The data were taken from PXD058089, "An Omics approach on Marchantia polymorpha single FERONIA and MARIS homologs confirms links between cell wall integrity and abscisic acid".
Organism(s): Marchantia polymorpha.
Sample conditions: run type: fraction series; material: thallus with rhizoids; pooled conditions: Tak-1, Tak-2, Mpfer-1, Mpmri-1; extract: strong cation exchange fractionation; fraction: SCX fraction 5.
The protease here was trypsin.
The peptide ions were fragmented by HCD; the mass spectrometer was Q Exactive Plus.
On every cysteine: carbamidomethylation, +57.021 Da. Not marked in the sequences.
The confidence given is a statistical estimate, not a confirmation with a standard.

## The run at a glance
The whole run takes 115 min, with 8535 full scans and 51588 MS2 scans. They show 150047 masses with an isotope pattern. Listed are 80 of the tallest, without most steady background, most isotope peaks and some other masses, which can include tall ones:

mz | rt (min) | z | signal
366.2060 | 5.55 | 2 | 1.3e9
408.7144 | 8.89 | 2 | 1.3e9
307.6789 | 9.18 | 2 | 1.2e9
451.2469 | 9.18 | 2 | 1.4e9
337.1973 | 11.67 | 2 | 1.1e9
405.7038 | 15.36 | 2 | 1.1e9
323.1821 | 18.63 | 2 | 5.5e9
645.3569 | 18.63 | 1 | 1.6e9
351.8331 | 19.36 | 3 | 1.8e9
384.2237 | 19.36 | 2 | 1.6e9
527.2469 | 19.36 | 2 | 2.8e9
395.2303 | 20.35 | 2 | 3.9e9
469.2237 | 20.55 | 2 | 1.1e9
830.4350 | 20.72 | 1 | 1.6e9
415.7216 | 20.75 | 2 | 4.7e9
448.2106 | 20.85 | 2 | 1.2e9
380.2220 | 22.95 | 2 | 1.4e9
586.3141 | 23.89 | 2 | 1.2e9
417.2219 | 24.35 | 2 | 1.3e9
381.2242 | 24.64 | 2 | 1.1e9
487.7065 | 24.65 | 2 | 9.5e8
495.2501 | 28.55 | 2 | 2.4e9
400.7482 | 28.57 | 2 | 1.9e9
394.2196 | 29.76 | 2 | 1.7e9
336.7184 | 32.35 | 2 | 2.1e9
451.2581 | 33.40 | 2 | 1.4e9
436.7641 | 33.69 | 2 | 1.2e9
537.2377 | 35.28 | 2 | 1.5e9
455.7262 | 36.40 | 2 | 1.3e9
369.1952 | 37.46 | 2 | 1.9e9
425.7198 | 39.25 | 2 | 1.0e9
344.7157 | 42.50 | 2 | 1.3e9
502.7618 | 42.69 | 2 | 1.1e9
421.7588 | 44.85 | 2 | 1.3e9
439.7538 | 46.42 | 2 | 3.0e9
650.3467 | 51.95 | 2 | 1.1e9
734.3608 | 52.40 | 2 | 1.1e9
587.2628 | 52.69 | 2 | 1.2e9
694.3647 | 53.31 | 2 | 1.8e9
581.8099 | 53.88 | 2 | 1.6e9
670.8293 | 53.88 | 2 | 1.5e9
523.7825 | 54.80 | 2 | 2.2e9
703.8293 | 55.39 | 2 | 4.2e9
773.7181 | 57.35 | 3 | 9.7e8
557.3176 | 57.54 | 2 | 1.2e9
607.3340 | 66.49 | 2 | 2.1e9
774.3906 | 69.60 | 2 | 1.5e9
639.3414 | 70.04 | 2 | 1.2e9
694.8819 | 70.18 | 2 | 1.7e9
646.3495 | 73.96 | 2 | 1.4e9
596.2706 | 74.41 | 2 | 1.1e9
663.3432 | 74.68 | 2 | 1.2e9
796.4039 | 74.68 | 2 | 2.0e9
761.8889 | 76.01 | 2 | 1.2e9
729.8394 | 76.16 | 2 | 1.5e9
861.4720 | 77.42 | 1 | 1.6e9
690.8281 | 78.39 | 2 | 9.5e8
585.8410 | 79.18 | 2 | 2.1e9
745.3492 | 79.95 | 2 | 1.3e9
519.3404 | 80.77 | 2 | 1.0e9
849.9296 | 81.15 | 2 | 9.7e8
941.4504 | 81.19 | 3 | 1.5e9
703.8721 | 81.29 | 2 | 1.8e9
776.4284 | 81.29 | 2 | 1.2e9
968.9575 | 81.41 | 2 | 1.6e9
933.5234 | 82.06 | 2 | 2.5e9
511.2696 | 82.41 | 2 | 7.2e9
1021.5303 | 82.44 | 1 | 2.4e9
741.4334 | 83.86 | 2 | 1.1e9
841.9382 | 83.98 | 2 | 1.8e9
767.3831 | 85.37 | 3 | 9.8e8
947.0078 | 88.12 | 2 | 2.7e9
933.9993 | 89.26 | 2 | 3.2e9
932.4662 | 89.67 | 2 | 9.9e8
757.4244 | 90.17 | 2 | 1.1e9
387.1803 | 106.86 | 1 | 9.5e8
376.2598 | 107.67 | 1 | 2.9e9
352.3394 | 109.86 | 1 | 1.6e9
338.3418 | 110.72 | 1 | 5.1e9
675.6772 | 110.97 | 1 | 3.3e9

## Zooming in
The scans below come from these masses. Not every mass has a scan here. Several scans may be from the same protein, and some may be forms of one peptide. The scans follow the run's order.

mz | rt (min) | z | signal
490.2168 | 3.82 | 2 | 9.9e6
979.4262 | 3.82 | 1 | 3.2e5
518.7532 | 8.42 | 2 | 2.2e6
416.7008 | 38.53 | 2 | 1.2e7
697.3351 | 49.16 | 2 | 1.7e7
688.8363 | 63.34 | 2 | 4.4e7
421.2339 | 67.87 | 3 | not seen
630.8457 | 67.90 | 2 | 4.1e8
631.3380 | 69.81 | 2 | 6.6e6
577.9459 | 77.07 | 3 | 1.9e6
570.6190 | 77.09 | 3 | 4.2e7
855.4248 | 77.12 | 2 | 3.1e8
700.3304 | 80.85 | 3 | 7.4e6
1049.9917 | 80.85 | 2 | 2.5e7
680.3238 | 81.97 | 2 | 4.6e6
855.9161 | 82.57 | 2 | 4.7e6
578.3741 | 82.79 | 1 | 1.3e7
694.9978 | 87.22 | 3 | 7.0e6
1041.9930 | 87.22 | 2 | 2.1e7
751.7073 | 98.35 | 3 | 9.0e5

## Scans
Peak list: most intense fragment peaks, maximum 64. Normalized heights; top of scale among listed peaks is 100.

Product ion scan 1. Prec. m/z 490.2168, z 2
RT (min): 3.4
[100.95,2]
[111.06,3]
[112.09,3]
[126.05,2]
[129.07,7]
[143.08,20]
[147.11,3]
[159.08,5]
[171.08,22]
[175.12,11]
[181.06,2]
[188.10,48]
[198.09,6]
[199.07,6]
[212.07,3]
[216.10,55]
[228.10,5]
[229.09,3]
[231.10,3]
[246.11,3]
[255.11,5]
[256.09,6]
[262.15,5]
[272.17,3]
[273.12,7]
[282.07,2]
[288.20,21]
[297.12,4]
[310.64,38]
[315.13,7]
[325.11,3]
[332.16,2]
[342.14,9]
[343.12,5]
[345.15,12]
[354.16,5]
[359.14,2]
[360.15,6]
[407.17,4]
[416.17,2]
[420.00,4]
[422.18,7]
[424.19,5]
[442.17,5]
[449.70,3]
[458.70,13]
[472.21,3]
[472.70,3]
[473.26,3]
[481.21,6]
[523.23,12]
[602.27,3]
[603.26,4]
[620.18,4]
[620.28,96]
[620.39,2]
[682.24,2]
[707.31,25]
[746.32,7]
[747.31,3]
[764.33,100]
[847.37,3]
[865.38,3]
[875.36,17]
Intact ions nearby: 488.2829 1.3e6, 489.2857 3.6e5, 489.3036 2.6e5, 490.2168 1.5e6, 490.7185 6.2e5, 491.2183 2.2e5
Candidates, best first:
1) NTGSPTCSR [0.99]
Source protein: Tr-type G domain-containing protein (AXG93_1040s1360, A0A176VGF7)
Interpreted peaks:
m/z 175.12: y1
m/z 262.15: y2
m/z 422.18: y3
m/z 523.23: y4
m/z 620.28: y5
m/z 310.64: y5(2+)
m/z 707.31: y6
m/z 354.16: y6(2+)
m/z 764.33: y7
m/z 865.38: y8
m/z 216.10: b2
m/z 273.12: b3
m/z 360.15: b4
m/z 602.27: y5-H2O
m/z 603.26: y5-NH3
m/z 345.15: y6-H2O(2+)
m/z 746.32: y7-H2O
m/z 747.31: y7-NH3
m/z 847.37: y8-H2O
m/z 424.19: y8-H2O(2+)
m/z 198.09: b2-H2O
m/z 199.07: b2-NH3
m/z 255.11: b3-H2O
m/z 256.09: b3-NH3
m/z 342.14: b4-H2O
m/z 343.12: b4-NH3
m/z 188.10: a2
m/z 332.16: a4
m/z 481.21: prec-H2O(2+)
m/z 159.08: int. TG
m/z 228.10: int. TGS-H2O
m/z 246.11: int. TGS
m/z 359.14: int. PTC
m/z 112.09: immonium R-NH3

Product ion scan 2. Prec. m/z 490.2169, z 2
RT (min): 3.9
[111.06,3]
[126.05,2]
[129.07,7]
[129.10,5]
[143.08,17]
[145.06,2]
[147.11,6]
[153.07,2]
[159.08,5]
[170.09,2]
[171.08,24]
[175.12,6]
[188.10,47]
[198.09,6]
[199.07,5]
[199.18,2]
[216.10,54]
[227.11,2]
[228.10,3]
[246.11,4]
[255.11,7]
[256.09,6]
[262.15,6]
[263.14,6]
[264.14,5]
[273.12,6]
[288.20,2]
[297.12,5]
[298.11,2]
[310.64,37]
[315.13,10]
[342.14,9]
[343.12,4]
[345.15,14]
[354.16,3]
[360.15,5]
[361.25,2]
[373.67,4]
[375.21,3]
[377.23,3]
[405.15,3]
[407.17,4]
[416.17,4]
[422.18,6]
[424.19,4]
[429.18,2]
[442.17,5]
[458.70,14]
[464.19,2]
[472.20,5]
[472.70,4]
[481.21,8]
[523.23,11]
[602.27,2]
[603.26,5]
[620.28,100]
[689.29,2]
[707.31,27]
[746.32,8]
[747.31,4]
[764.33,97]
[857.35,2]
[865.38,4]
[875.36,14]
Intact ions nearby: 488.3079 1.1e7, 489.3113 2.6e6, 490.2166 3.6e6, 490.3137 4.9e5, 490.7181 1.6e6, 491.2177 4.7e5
Same precursor as scan 1. The peaks in common include that scan's y3, y4, y5, y5(2+), y6, y6(2+), y7 and y8.
Candidates, best first:
1) NTGSPTCSR [0.99]
Source protein: Tr-type G domain-containing protein (AXG93_1040s1360, A0A176VGF7)
Interpreted peaks:
m/z 175.12: y1
m/z 422.18: y3
m/z 523.23: y4
m/z 620.28: y5
m/z 310.64: y5(2+)
m/z 707.31: y6
m/z 354.16: y6(2+)
m/z 764.33: y7
m/z 865.38: y8
m/z 216.10: b2
m/z 273.12: b3
m/z 360.15: b4
m/z 405.15: y3-NH3
m/z 602.27: y5-H2O
m/z 603.26: y5-NH3
m/z 345.15: y6-H2O(2+)
m/z 746.32: y7-H2O
m/z 747.31: y7-NH3
m/z 373.67: y7-H2O(2+)
m/z 424.19: y8-H2O(2+)
m/z 198.09: b2-H2O
m/z 199.07: b2-NH3
m/z 255.11: b3-H2O
m/z 256.09: b3-NH3
m/z 342.14: b4-H2O
m/z 343.12: b4-NH3
m/z 188.10: a2
m/z 481.21: prec-H2O(2+)
m/z 145.06: int. GS
m/z 159.08: int. TG
m/z 228.10: int. TGS-H2O
m/z 246.11: int. TGS

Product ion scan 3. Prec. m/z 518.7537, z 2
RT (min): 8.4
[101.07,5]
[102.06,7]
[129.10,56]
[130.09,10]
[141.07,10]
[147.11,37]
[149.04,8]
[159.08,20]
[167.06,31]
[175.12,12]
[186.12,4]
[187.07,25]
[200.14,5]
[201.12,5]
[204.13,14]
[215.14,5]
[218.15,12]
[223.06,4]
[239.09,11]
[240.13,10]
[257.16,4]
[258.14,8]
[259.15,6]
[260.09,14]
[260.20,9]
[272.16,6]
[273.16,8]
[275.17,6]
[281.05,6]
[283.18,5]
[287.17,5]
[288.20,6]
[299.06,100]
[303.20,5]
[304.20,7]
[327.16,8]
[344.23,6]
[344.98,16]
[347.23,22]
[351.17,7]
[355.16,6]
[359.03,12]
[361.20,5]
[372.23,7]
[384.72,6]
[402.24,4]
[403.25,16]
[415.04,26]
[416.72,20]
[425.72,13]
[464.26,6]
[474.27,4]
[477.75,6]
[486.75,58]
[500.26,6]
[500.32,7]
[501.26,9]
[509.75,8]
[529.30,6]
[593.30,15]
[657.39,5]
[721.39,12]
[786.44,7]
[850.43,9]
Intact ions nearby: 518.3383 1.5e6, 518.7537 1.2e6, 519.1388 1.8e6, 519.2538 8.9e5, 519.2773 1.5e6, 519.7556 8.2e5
Candidates, best first:
1) GEEKELM(ox)GK [0.99]
Source protein: Tr-type G domain-containing protein (AXG93_1040s1360, A0A176VGF7)
Interpreted peaks:
m/z 147.11: y1
m/z 204.13: y2
m/z 351.17: y3
m/z 464.26: y4
m/z 593.30: y5
m/z 721.39: y6
m/z 361.20: y6(2+)
m/z 850.43: y7
m/z 425.72: y7(2+)
m/z 187.07: b2
m/z 129.10: y1-H2O
m/z 130.09: y1-NH3
m/z 186.12: y2-H2O
m/z 287.17: y3-CH4SO
m/z 529.30: y5-CH4SO
m/z 657.39: y6-CH4SO
m/z 786.44: y7-CH4SO
m/z 416.72: y7-H2O(2+)
m/z 159.08: a2
m/z 486.75: prec-CH4SO(2+)
m/z 509.75: prec-H2O(2+)
m/z 102.06: immonium E

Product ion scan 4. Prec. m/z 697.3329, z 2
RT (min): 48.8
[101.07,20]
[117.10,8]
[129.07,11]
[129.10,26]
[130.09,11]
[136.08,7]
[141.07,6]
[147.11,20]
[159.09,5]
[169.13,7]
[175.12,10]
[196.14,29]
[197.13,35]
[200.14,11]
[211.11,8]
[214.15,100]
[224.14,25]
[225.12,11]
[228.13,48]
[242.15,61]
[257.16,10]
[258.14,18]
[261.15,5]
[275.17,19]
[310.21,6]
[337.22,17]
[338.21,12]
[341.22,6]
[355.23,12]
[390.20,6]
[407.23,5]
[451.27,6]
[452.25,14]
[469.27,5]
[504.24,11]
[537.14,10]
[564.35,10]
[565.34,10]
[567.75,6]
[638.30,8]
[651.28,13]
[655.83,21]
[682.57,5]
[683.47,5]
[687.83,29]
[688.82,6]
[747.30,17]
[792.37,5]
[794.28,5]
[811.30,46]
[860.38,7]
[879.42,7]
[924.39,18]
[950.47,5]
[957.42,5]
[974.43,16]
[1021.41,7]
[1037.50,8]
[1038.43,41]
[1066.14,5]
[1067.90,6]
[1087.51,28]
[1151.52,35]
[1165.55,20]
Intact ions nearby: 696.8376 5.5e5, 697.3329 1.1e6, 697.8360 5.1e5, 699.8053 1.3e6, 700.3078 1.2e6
Candidates, best first:
1) QIINICM(ox)NDQK as its M+1 isotope [0.99]
Source protein: Tr-type G domain-containing protein (AXG93_1040s1360, A0A176VGF7)
Interpreted peaks:
m/z 147.11: y1
m/z 275.17: y2
m/z 390.20: y3
m/z 504.24: y4
m/z 651.28: y5
m/z 811.30: y6
m/z 924.39: y7
m/z 1038.43: y8
m/z 1151.52: y9
m/z 242.15: b2
m/z 355.23: b3
m/z 469.27: b4
m/z 129.10: y1-H2O
m/z 130.09: y1-NH3
m/z 257.16: y2-H2O
m/z 258.14: y2-NH3
m/z 747.30: y6-CH4SO
m/z 794.28: y6-NH3
m/z 974.43: y8-CH4SO
m/z 1021.41: y8-NH3
m/z 1087.51: y9-CH4SO
m/z 567.75: y9-NH3(2+)
m/z 224.14: b2-H2O
m/z 225.12: b2-NH3
m/z 337.22: b3-H2O
m/z 338.21: b3-NH3
m/z 451.27: b4-H2O
m/z 452.25: b4-NH3
m/z 564.35: b5-H2O
m/z 565.34: b5-NH3
m/z 101.07: a1
m/z 214.15: a2
m/z 687.83: prec-H2O(2+)
m/z 200.14: int. IN-CO
m/z 228.13: int. IN
m/z 341.22: int. IIN
m/z 537.14: int. CM(ox)ND

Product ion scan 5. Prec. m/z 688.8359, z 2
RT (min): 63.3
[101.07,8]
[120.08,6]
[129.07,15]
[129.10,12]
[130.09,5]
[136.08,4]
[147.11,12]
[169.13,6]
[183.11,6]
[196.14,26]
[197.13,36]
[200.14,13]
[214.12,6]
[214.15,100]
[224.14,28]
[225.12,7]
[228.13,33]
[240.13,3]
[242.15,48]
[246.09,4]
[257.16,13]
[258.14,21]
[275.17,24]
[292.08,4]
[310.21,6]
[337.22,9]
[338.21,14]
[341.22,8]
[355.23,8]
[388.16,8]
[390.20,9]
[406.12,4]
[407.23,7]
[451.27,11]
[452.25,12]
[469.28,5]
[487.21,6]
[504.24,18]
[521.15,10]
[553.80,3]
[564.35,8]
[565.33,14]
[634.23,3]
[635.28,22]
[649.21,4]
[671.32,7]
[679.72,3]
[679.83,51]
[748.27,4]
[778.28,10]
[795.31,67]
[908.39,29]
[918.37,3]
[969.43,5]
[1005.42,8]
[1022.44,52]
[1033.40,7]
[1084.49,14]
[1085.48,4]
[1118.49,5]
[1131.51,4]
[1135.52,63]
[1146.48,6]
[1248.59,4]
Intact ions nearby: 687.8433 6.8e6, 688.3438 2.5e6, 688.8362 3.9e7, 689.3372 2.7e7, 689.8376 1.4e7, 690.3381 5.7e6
Candidates, best first:
1) QIINICMNDQK [0.99]
Source protein: Tr-type G domain-containing protein (AXG93_1040s1360, A0A176VGF7)
Interpreted peaks:
m/z 147.11: y1
m/z 275.17: y2
m/z 390.20: y3
m/z 504.24: y4
m/z 635.28: y5
m/z 795.31: y6
m/z 908.39: y7
m/z 1022.44: y8
m/z 1135.52: y9
m/z 1248.59: y10
m/z 242.15: b2
m/z 355.23: b3
m/z 469.28: b4
m/z 129.10: y1-H2O
m/z 130.09: y1-NH3
m/z 257.16: y2-H2O
m/z 258.14: y2-NH3
m/z 487.21: y4-NH3
m/z 778.28: y6-NH3
m/z 1005.42: y8-NH3
m/z 1118.49: y9-NH3
m/z 224.14: b2-H2O
m/z 225.12: b2-NH3
m/z 337.22: b3-H2O
m/z 338.21: b3-NH3
m/z 451.27: b4-H2O
m/z 452.25: b4-NH3
m/z 564.35: b5-H2O
m/z 565.33: b5-NH3
m/z 1084.49: b9-H2O
m/z 1085.48: b9-NH3
m/z 101.07: a1
m/z 214.15: a2
m/z 679.83: prec-H2O(2+)
m/z 200.14: int. IN-CO
m/z 228.13: int. IN
m/z 246.09: int. MN
m/z 292.08: int. CM
m/z 341.22: int. IIN
m/z 388.16: int. NIC
m/z 406.12: int. CMN
m/z 521.15: int. CMND

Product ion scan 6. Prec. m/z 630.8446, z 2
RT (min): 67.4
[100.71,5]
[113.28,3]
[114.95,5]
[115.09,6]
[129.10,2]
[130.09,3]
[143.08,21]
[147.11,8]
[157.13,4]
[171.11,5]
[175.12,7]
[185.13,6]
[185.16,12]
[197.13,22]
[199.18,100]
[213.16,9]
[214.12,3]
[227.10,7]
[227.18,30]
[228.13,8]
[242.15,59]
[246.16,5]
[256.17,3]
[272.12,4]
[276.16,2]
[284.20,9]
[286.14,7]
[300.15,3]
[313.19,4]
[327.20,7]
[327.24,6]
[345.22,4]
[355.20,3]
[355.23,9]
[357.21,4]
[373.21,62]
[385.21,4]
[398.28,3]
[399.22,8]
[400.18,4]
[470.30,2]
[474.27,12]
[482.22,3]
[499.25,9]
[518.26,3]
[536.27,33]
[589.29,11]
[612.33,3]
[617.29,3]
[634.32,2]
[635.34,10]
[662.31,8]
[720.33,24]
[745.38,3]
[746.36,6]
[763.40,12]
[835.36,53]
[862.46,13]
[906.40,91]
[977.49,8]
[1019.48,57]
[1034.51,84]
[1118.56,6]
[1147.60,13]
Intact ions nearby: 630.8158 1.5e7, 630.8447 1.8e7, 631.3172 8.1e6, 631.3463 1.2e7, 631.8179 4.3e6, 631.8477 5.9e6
Candidates, best first:
1) LLGDVQVYPEK [0.99]
Source protein: Tr-type G domain-containing protein (AXG93_1040s1360, A0A176VGF7)
Interpreted peaks:
m/z 147.11: y1
m/z 276.16: y2
m/z 373.21: y3
m/z 536.27: y4
m/z 635.34: y5
m/z 763.40: y6
m/z 862.46: y7
m/z 977.49: y8
m/z 1034.51: y9
m/z 1147.60: y10
m/z 227.18: b2
m/z 284.20: b3
m/z 399.22: b4
m/z 129.10: y1-H2O
m/z 130.09: y1-NH3
m/z 355.20: y3-H2O
m/z 518.26: y4-H2O
m/z 745.38: y6-H2O
m/z 746.36: y6-NH3
m/z 199.18: a2
m/z 171.11: int. LG
m/z 227.10: int. PE
m/z 228.13: int. VQ
m/z 272.12: int. GDV
m/z 286.14: int. LGD
m/z 327.20: int. VQV
m/z 385.21: int. LGDV
m/z 400.18: int. GDVQ
Likely interfering peptide: AAVLADMDEVAR, 2+, precursor 630.82. Ions: b2 143.08, y1 175.12, b3 242.15, y2 246.16, y3 345.22, b4 355.23, y4 474.27, y5 589.29, y6 720.33, y7 835.36, y8 906.40, y9 1019.48

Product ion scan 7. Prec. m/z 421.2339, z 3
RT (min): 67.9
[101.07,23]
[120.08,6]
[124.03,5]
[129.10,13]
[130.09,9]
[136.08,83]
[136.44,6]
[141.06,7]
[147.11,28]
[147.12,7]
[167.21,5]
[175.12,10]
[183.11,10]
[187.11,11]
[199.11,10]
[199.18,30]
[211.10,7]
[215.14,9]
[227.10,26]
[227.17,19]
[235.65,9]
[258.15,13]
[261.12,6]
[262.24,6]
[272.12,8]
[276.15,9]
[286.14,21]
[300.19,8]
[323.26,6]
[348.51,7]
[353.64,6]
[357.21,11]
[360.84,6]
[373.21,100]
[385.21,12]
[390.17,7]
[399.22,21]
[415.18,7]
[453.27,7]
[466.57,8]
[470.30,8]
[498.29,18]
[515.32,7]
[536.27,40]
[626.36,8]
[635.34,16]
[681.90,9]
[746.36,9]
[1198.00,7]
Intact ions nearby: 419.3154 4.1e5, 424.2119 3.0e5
Candidates, best first:
1) LLGDVQVYPEK as its M+1 isotope [0.99]
Source protein: Tr-type G domain-containing protein (AXG93_1040s1360, A0A176VGF7)
Interpreted peaks:
m/z 147.11: y1
m/z 276.15: y2
m/z 373.21: y3
m/z 187.11: y3(2+)
m/z 536.27: y4
m/z 635.34: y5
m/z 227.17: b2
m/z 399.22: b4
m/z 498.29: b5
m/z 129.10: y1-H2O
m/z 130.09: y1-NH3
m/z 258.15: y2-H2O
m/z 746.36: y6-NH3
m/z 199.18: a2
m/z 470.30: a5
m/z 199.11: int. PE-CO
m/z 227.10: int. PE
m/z 261.12: int. YP
m/z 272.12: int. GDV
m/z 286.14: int. LGD
m/z 385.21: int. LGDV
m/z 101.07: immonium Q
m/z 136.08: immonium Y

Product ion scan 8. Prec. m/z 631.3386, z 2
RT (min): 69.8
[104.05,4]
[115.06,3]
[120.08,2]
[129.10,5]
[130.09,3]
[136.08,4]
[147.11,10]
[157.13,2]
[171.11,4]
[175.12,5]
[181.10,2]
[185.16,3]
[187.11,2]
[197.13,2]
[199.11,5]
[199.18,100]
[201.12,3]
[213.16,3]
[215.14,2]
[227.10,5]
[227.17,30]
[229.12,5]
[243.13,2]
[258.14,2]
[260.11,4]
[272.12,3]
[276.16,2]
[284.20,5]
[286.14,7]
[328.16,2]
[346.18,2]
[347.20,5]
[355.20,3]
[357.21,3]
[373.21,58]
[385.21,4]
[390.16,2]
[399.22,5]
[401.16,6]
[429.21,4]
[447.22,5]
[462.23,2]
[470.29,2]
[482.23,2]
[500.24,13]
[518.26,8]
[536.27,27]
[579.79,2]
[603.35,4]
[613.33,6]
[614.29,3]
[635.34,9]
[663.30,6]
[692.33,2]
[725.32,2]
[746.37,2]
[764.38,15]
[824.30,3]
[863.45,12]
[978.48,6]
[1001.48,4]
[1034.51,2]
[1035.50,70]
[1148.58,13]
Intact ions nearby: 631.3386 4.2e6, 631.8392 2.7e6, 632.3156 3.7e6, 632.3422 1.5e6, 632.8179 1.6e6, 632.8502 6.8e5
Relative to scan 6, this peptide measures about 0.99 Da heavier. Shared peaks include scan 6's b2, b3, b4, y1, y2, y3, y4 and y5. Shifted by that mass: that scan's y6 to 764.38, y7 to 863.45, y8 to 978.48, y9 to 1035.50, y10 to 1148.58.
Candidates, best first:
1) LLGDVQ(deam)VYPEK [0.99]
Source protein: Tr-type G domain-containing protein (AXG93_1040s1360, A0A176VGF7)
Interpreted peaks:
m/z 147.11: y1
m/z 276.16: y2
m/z 373.21: y3
m/z 536.27: y4
m/z 635.34: y5
m/z 764.38: y6
m/z 863.45: y7
m/z 978.48: y8
m/z 1035.50: y9
m/z 1148.58: y10
m/z 227.17: b2
m/z 284.20: b3
m/z 399.22: b4
m/z 129.10: y1-H2O
m/z 130.09: y1-NH3
m/z 258.14: y2-H2O
m/z 355.20: y3-H2O
m/z 518.26: y4-H2O
m/z 746.37: y6-H2O
m/z 199.18: a2
m/z 171.11: int. LG
m/z 199.11: int. PE-CO
m/z 201.12: int. VQ(deam)-CO
m/z 227.10: int. PE
m/z 229.12: int. VQ(deam)
m/z 272.12: int. GDV
m/z 286.14: int. LGD
m/z 385.21: int. LGDV
m/z 390.16: int. YPE
m/z 401.16: int. GDVQ(deam)
m/z 136.08: immonium Y

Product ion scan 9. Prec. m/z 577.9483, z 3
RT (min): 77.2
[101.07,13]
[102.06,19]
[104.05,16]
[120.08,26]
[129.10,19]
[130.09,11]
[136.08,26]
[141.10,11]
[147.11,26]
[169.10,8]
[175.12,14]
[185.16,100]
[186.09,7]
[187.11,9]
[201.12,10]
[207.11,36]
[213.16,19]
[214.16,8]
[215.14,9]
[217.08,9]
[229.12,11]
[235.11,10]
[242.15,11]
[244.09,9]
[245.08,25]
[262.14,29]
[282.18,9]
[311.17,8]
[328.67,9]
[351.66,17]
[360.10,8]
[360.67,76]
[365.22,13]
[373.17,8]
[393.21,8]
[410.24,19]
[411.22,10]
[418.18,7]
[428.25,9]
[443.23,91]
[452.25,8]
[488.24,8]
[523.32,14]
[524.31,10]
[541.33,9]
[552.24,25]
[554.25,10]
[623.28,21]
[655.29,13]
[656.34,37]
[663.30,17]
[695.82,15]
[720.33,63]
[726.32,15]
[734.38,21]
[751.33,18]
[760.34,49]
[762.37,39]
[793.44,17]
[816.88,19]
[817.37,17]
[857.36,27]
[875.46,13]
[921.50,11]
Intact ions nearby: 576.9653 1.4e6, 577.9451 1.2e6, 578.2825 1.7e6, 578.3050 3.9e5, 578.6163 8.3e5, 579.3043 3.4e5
Candidates, best first:
1) VIENANVIMATYEDK and a sodium ion in place of a proton (+21.982 Da), position not fixed by the fragments [0.90]
Source protein: Tr-type G domain-containing protein (AXG93_1040s1360, A0A176VGF7)
Interpreted peaks:
m/z 147.11: y1
m/z 262.14: y2
m/z 554.25: y4
m/z 655.29: y5
m/z 726.32: y6
m/z 857.36: y7
m/z 760.34: y13(2+)
m/z 816.88: y14(2+)
m/z 213.16: b2
m/z 663.30: b6
m/z 762.37: b7
m/z 875.46: b8
m/z 129.10: y1-H2O
m/z 130.09: y1-NH3
m/z 373.17: y3-H2O
m/z 751.33: y13-H2O(2+)
m/z 185.16: a2
m/z 734.38: a7
m/z 102.06: immonium E
m/z 104.05: immonium M
m/z 136.08: immonium Y

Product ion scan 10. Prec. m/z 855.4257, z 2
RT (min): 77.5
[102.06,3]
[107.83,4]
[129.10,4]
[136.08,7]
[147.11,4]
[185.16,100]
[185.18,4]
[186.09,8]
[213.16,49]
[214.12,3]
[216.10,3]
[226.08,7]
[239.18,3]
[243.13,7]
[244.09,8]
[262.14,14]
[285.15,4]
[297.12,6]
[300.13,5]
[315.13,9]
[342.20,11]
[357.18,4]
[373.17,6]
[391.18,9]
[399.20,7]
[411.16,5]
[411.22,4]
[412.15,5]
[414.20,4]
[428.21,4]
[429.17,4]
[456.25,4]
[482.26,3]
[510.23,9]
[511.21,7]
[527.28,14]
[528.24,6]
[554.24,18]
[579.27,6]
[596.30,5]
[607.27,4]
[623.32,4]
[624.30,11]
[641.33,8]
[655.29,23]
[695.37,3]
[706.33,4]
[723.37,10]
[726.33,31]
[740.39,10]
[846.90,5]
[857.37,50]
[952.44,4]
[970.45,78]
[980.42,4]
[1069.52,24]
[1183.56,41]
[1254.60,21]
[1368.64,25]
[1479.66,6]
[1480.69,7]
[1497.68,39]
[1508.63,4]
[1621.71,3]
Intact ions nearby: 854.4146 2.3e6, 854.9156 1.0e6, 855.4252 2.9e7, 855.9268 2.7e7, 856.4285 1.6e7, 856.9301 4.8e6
Against scan 9, the neutral mass is about 21.99 Da lighter. Recurring here: scan 9's b2, y1, y2, y4, y5, y6 and y7. Moved by the same mass: scan 9's b6 to 641.33, b7 to 740.39.
Candidates, best first:
1) VIENANVIMATYEDK [0.99]
Source protein: Tr-type G domain-containing protein (AXG93_1040s1360, A0A176VGF7)
Interpreted peaks:
m/z 147.11: y1
m/z 262.14: y2
m/z 391.18: y3
m/z 554.24: y4
m/z 655.29: y5
m/z 726.33: y6
m/z 857.37: y7
m/z 970.45: y8
m/z 1069.52: y9
m/z 1183.56: y10
m/z 1254.60: y11
m/z 1368.64: y12
m/z 1497.68: y13
m/z 213.16: b2
m/z 342.20: b3
m/z 456.25: b4
m/z 527.28: b5
m/z 641.33: b6
m/z 740.39: b7
m/z 129.10: y1-H2O
m/z 373.17: y3-H2O
m/z 952.44: y8-H2O
m/z 623.32: b6-H2O
m/z 624.30: b6-NH3
m/z 723.37: b7-NH3
m/z 185.16: a2
m/z 846.90: prec-NH3(2+)
m/z 186.09: int. NA
m/z 214.12: int. NV
m/z 216.10: int. EN-CO
m/z 226.08: int. EN-H2O
m/z 243.13: int. IE
m/z 244.09: int. EN
m/z 285.15: int. ANV
m/z 297.12: int. ENA-H2O
m/z 300.13: int. NAN
m/z 315.13: int. ENA
m/z 357.18: int. IEN
m/z 399.20: int. NANV
m/z 428.21: int. IENA
m/z 429.17: int. ENAN
m/z 102.06: immonium E
m/z 136.08: immonium Y

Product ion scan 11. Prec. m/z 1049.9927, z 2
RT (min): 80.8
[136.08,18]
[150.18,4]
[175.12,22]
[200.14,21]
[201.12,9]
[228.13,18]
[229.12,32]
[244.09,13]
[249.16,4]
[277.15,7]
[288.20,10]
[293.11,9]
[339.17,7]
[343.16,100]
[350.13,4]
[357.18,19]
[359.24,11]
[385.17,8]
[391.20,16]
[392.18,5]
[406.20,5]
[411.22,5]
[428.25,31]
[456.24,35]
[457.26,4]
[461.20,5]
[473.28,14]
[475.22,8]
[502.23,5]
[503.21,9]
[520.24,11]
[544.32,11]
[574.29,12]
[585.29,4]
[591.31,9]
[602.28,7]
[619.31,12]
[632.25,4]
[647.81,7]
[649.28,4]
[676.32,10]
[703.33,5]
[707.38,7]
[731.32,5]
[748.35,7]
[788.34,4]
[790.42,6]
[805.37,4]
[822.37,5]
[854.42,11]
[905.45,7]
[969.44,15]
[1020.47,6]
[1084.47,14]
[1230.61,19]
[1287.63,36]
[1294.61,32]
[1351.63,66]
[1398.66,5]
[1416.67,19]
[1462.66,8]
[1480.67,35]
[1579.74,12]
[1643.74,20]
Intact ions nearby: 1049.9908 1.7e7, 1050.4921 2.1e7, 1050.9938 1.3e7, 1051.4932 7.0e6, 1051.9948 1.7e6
Candidates, best first:
1) VENLYEGPLDDM(ox)YANAIR [0.99]
Source protein: Tr-type G domain-containing protein (AXG93_1040s1360, A0A176VGF7)
Interpreted peaks:
m/z 175.12: y1
m/z 288.20: y2
m/z 359.24: y3
m/z 473.28: y4
m/z 544.32: y5
m/z 707.38: y6
m/z 854.42: y7
m/z 969.44: y8
m/z 1084.47: y9
m/z 1294.61: y11
m/z 647.81: y11(2+)
m/z 1351.63: y12
m/z 676.32: y12(2+)
m/z 1480.67: y13
m/z 1643.74: y14
m/z 822.37: y14(2+)
m/z 229.12: b2
m/z 343.16: b3
m/z 456.24: b4
m/z 619.31: b5
m/z 748.35: b6
m/z 805.37: b7
m/z 790.42: y7-CH4SO
m/z 905.45: y8-CH4SO
m/z 1020.47: y9-CH4SO
m/z 1230.61: y11-CH4SO
m/z 1287.63: y12-CH4SO
m/z 1416.67: y13-CH4SO
m/z 1462.66: y13-H2O
m/z 1579.74: y14-CH4SO
m/z 602.28: b5-NH3
m/z 731.32: b6-NH3
m/z 788.34: b7-NH3
m/z 201.12: a2
m/z 428.25: a4
m/z 591.31: a5
m/z 200.14: int. NL-CO
m/z 228.13: int. NL
m/z 244.09: int. EN
m/z 249.16: int. LY-CO
m/z 277.15: int. LY
m/z 293.11: int. YE
m/z 339.17: int. ENL-H2O
m/z 350.13: int. YEG
m/z 357.18: int. ENL
m/z 391.20: int. NLY
m/z 406.20: int. LYE
m/z 520.24: int. ENLY
m/z 136.08: immonium Y

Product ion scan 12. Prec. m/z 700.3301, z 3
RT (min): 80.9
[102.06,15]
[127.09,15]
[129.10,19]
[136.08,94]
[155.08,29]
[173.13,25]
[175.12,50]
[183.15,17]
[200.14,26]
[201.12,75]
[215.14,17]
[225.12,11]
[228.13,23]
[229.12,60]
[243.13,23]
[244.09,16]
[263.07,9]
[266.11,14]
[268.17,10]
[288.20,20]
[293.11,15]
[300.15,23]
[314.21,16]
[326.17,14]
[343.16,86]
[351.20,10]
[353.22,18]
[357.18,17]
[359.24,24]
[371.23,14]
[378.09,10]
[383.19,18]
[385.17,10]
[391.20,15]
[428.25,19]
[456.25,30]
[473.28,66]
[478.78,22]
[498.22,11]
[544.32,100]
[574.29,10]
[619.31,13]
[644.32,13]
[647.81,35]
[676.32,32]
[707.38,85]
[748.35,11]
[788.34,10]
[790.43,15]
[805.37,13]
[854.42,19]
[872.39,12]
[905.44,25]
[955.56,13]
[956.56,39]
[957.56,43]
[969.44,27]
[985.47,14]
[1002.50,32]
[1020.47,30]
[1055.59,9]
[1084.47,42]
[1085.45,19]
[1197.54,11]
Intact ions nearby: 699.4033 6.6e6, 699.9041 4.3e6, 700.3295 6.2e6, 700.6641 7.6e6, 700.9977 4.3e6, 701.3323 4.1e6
The same neutral mass as scan 11, in a different charge state and at about the same time. Recurring here: that scan's y4, y5, y6, y7, y8, y9, y11(2+) and y12(2+).
Candidates, best first:
1) VENLYEGPLDDM(ox)YANAIR [0.99]
Source protein: Tr-type G domain-containing protein (AXG93_1040s1360, A0A176VGF7)
Interpreted peaks:
m/z 175.12: y1
m/z 288.20: y2
m/z 359.24: y3
m/z 473.28: y4
m/z 544.32: y5
m/z 707.38: y6
m/z 854.42: y7
m/z 969.44: y8
m/z 1084.47: y9
m/z 647.81: y11(2+)
m/z 676.32: y12(2+)
m/z 229.12: b2
m/z 343.16: b3
m/z 456.25: b4
m/z 619.31: b5
m/z 748.35: b6
m/z 805.37: b7
m/z 905.44: y8-CH4SO
m/z 1020.47: y9-CH4SO
m/z 644.32: y12-CH4SO(2+)
m/z 788.34: b7-NH3
m/z 201.12: a2
m/z 428.25: a4
m/z 127.09: int. GP-CO
m/z 155.08: int. GP
m/z 200.14: int. NL-CO
m/z 228.13: int. NL
m/z 244.09: int. EN
m/z 263.07: int. DM(ox)
m/z 268.17: int. GPL
m/z 293.11: int. YE
m/z 326.17: int. PLD
m/z 357.18: int. ENL
m/z 378.09: int. DDM(ox)
m/z 383.19: int. GPLD
m/z 391.20: int. NLY
m/z 102.06: immonium E
m/z 136.08: immonium Y

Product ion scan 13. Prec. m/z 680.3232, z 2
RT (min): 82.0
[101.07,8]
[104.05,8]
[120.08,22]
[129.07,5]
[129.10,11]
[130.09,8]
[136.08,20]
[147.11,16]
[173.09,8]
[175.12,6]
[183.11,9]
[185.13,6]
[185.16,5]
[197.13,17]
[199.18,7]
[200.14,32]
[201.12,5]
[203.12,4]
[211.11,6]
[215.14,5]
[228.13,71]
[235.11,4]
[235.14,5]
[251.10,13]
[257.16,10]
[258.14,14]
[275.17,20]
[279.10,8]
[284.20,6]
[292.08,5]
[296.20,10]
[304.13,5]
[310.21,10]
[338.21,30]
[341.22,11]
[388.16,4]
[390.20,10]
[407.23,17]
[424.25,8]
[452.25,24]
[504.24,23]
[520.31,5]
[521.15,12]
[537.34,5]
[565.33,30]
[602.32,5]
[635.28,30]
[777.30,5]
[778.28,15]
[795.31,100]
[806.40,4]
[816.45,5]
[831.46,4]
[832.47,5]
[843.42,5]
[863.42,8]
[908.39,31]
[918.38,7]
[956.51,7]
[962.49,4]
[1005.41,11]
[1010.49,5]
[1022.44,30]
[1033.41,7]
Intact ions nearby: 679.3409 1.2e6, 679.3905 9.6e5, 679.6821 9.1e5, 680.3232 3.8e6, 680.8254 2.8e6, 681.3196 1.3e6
Compared with scan 5, the neutral mass is about 17.03 Da lighter. Recurring here: scan 5's y1, y2, y3, y4, y5, y6, y7 and y8. Moved by the same mass: that scan's b3 to 338.21, b4 to 452.25.
Candidates, best first:
1) (pyro)-QIINICMNDQK [0.99]
Source protein: Tr-type G domain-containing protein (AXG93_1040s1360, A0A176VGF7)
Interpreted peaks:
m/z 147.11: y1
m/z 275.17: y2
m/z 390.20: y3
m/z 504.24: y4
m/z 635.28: y5
m/z 795.31: y6
m/z 908.39: y7
m/z 1022.44: y8
m/z 338.21: b3
m/z 452.25: b4
m/z 565.33: b5
m/z 129.10: y1-H2O
m/z 130.09: y1-NH3
m/z 257.16: y2-H2O
m/z 258.14: y2-NH3
m/z 777.30: y6-H2O
m/z 778.28: y6-NH3
m/z 1005.41: y8-NH3
m/z 197.13: a2
m/z 310.21: a3
m/z 424.25: a4
m/z 537.34: a5
m/z 200.14: int. IN-CO
m/z 228.13: int. IN
m/z 292.08: int. CM
m/z 341.22: int. IIN
m/z 388.16: int. NIC
m/z 521.15: int. CMND
m/z 101.07: immonium Q
m/z 104.05: immonium M

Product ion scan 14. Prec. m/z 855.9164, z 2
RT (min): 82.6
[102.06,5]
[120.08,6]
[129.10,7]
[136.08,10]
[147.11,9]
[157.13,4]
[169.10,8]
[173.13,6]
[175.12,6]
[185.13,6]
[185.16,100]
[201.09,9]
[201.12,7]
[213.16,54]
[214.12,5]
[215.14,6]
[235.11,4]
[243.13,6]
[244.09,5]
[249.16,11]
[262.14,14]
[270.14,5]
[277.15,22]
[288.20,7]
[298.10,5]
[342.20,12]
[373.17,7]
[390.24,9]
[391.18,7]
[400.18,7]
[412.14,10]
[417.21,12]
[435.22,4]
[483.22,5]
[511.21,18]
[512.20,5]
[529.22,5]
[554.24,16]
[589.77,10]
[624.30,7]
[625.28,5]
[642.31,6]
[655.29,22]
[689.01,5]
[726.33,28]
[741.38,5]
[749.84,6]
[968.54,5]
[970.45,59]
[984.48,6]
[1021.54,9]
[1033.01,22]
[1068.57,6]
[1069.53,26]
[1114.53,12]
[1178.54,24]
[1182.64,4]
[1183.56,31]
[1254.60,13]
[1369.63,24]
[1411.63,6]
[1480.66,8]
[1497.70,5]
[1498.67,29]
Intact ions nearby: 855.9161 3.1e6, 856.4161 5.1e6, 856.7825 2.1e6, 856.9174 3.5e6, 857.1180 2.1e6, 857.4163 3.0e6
Relative to scan 10, the neutral mass is about 0.98 Da heavier. Shared peaks include that scan's y3, y4, y5, y6, y8, y9, y10 and y11. Shifted by that mass: scan 10's b6 to 642.31, b7 to 741.38, y12 to 1369.63, y13 to 1498.67.
Candidates, best first:
1) VIEN(deam)ANVIMATYEDK [0.99]
Source protein: Tr-type G domain-containing protein (AXG93_1040s1360, A0A176VGF7)
Interpreted peaks:
m/z 147.11: y1
m/z 262.14: y2
m/z 391.18: y3
m/z 554.24: y4
m/z 655.29: y5
m/z 726.33: y6
m/z 970.45: y8
m/z 1069.53: y9
m/z 1183.56: y10
m/z 1254.60: y11
m/z 1369.63: y12
m/z 1498.67: y13
m/z 749.84: y13(2+)
m/z 213.16: b2
m/z 342.20: b3
m/z 642.31: b6
m/z 741.38: b7
m/z 129.10: y1-H2O
m/z 373.17: y3-H2O
m/z 1480.66: y13-H2O
m/z 624.30: b6-H2O
m/z 625.28: b6-NH3
m/z 185.16: a2
m/z 214.12: int. NV
m/z 215.14: int. IE-CO
m/z 243.13: int. IE
m/z 400.18: int. N(deam)ANV
m/z 102.06: immonium E
m/z 136.08: immonium Y

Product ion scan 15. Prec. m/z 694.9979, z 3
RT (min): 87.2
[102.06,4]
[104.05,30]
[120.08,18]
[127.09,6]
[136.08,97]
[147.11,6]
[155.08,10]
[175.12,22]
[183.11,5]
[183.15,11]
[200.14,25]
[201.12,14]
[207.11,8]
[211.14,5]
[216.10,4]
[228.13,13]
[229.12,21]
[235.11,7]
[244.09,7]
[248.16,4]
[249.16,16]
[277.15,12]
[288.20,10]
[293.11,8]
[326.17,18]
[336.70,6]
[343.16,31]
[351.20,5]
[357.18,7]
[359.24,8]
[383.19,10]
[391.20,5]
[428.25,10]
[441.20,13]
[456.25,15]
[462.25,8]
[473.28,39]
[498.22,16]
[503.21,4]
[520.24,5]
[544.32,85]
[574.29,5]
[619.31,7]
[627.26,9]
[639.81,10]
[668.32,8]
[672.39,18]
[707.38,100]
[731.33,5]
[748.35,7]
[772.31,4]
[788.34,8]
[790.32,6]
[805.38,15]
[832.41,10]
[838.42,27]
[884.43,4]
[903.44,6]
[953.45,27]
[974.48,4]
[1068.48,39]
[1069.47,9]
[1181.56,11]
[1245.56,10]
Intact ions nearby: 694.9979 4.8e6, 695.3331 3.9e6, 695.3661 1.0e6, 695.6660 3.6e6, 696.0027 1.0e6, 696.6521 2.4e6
Compared with scan 12, this peptide measures about 16.00 Da lighter. Shared peaks include that scan's b6, b7, y1, y2, y3, y4, y5 and y6. Moved by the same mass, divided by the ion's charge: that scan's y7 to 838.42, y8 to 953.45, y9 to 1068.48, y11(2+) to 639.81, y12(2+) to 668.32.
Candidates, best first:
1) VENLYEGPLDDMYANAIR [0.99]
Source protein: Tr-type G domain-containing protein (AXG93_1040s1360, A0A176VGF7)
Interpreted peaks:
m/z 175.12: y1
m/z 288.20: y2
m/z 359.24: y3
m/z 473.28: y4
m/z 544.32: y5
m/z 707.38: y6
m/z 838.42: y7
m/z 953.45: y8
m/z 1068.48: y9
m/z 1181.56: y10
m/z 639.81: y11(2+)
m/z 668.32: y12(2+)
m/z 229.12: b2
m/z 343.16: b3
m/z 456.25: b4
m/z 619.31: b5
m/z 748.35: b6
m/z 805.38: b7
m/z 1245.56: b11
m/z 731.33: b6-NH3
m/z 788.34: b7-NH3
m/z 201.12: a2
m/z 428.25: a4
m/z 127.09: int. GP-CO
m/z 155.08: int. GP
m/z 183.15: int. PL-CO
m/z 200.14: int. NL-CO
m/z 207.11: int. YA-CO
m/z 211.14: int. PL
m/z 216.10: int. EN-CO
m/z 228.13: int. NL
m/z 235.11: int. YA
m/z 244.09: int. EN
m/z 249.16: int. LY-CO
m/z 277.15: int. LY
m/z 293.11: int. YE
m/z 326.17: int. PLD
m/z 357.18: int. ENL
m/z 383.19: int. GPLD
m/z 391.20: int. NLY
m/z 441.20: int. PLDD
m/z 520.24: int. ENLY
m/z 102.06: immonium E
m/z 104.05: immonium M
m/z 136.08: immonium Y

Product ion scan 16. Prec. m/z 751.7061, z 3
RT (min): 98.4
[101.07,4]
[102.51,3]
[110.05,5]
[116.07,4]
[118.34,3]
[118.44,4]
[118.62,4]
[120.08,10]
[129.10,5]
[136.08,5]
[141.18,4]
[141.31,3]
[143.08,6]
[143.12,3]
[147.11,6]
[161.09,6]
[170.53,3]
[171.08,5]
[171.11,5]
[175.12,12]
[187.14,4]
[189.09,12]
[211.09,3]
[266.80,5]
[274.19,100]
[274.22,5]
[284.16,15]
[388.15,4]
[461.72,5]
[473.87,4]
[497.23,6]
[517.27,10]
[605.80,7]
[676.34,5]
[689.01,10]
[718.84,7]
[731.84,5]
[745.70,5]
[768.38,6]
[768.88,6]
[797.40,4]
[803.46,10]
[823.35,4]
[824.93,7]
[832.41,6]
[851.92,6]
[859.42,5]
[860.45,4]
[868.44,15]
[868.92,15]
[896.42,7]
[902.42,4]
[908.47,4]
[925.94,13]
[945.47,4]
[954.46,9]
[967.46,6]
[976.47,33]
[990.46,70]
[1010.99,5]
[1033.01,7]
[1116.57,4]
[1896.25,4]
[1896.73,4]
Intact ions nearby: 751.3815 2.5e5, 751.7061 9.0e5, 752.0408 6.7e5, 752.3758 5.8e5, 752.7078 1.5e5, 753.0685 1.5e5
Candidates, best first:
1) STLTDSLVAAAGIIAQADAGDVR + a calcium ion in place of two protons (+37.947 Da) (site open) [0.40]
Source protein: Tr-type G domain-containing protein (AXG93_1040s1360, A0A176VGF7), if the peptide is right
Interpreted peaks:
m/z 175.12: y1
m/z 274.19: y2
m/z 517.27: y5
m/z 718.84: y15(2+)
m/z 768.38: y16(2+)
m/z 824.93: y17(2+)
m/z 868.44: y18(2+)
m/z 925.94: y19(2+)
m/z 976.47: y20(2+)
m/z 1033.01: y21(2+)
m/z 689.01: y21(3+)
m/z 189.09: b2
m/z 859.42: y18-H2O(2+)
m/z 967.46: y20-H2O(2+)
m/z 171.08: b2-H2O
m/z 284.16: b3-H2O
m/z 161.09: a2
m/z 745.70: prec-H2O(3+)
m/z 143.08: int. AA
m/z 143.12: int. VA-CO
m/z 171.11: int. VA
m/z 101.07: immonium Q
m/z 768.88: y16(2+)+i

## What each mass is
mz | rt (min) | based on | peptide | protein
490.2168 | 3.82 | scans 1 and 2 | NTGSPTCSR | Tr-type G domain-containing protein (A0A176VGF7)
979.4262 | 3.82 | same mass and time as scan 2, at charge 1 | NTGSPTCSR | Tr-type G domain-containing protein (A0A176VGF7)
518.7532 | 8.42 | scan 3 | GEEKELM(ox)GK | Tr-type G domain-containing protein (A0A176VGF7)
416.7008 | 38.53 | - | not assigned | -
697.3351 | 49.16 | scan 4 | QIINICM(ox)NDQK as its M+1 isotope | Tr-type G domain-containing protein (A0A176VGF7)
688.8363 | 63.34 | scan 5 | QIINICMNDQK | Tr-type G domain-containing protein (A0A176VGF7)
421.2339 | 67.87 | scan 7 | LLGDVQVYPEK as its M+1 isotope | Tr-type G domain-containing protein (A0A176VGF7)
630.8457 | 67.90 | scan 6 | LLGDVQVYPEK | Tr-type G domain-containing protein (A0A176VGF7)
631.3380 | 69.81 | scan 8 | LLGDVQ(deam)VYPEK | Tr-type G domain-containing protein (A0A176VGF7)
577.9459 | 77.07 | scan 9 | VIENANVIMATYEDK with a sodium ion in place of a proton (+21.982 Da) (unlocalised) | Tr-type G domain-containing protein (A0A176VGF7)
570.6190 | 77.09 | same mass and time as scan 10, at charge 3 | VIENANVIMATYEDK | Tr-type G domain-containing protein (A0A176VGF7)
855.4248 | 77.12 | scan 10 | VIENANVIMATYEDK | Tr-type G domain-containing protein (A0A176VGF7)
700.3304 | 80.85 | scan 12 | VENLYEGPLDDM(ox)YANAIR | Tr-type G domain-containing protein (A0A176VGF7)
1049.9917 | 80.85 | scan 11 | VENLYEGPLDDM(ox)YANAIR | Tr-type G domain-containing protein (A0A176VGF7)
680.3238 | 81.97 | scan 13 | (pyro)-QIINICMNDQK | Tr-type G domain-containing protein (A0A176VGF7)
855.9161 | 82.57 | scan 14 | VIEN(deam)ANVIMATYEDK | Tr-type G domain-containing protein (A0A176VGF7)
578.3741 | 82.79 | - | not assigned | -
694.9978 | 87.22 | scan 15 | VENLYEGPLDDMYANAIR | Tr-type G domain-containing protein (A0A176VGF7)
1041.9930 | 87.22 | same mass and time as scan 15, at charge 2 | VENLYEGPLDDMYANAIR | Tr-type G domain-containing protein (A0A176VGF7)
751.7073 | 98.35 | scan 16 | STLTDSLVAAAGIIAQADAGDVR plus a calcium ion in place of two protons (+37.947 Da), site not determined (only a guess) | Tr-type G domain-containing protein (A0A176VGF7), if the peptide is right

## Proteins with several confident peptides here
- Scans 1, 2, 3, 4, 5, 6, 7, 8, 9, 10, 11, 12, 13, 14 and 15: 6 peptides of Tr-type G domain-containing protein (AXG93_1040s1360, A0A176VGF7). These scans cover residues 181-206, 261-269, 281-291, 307-315 and 351-368 of its 843 residues. Scan 16 may belong here too.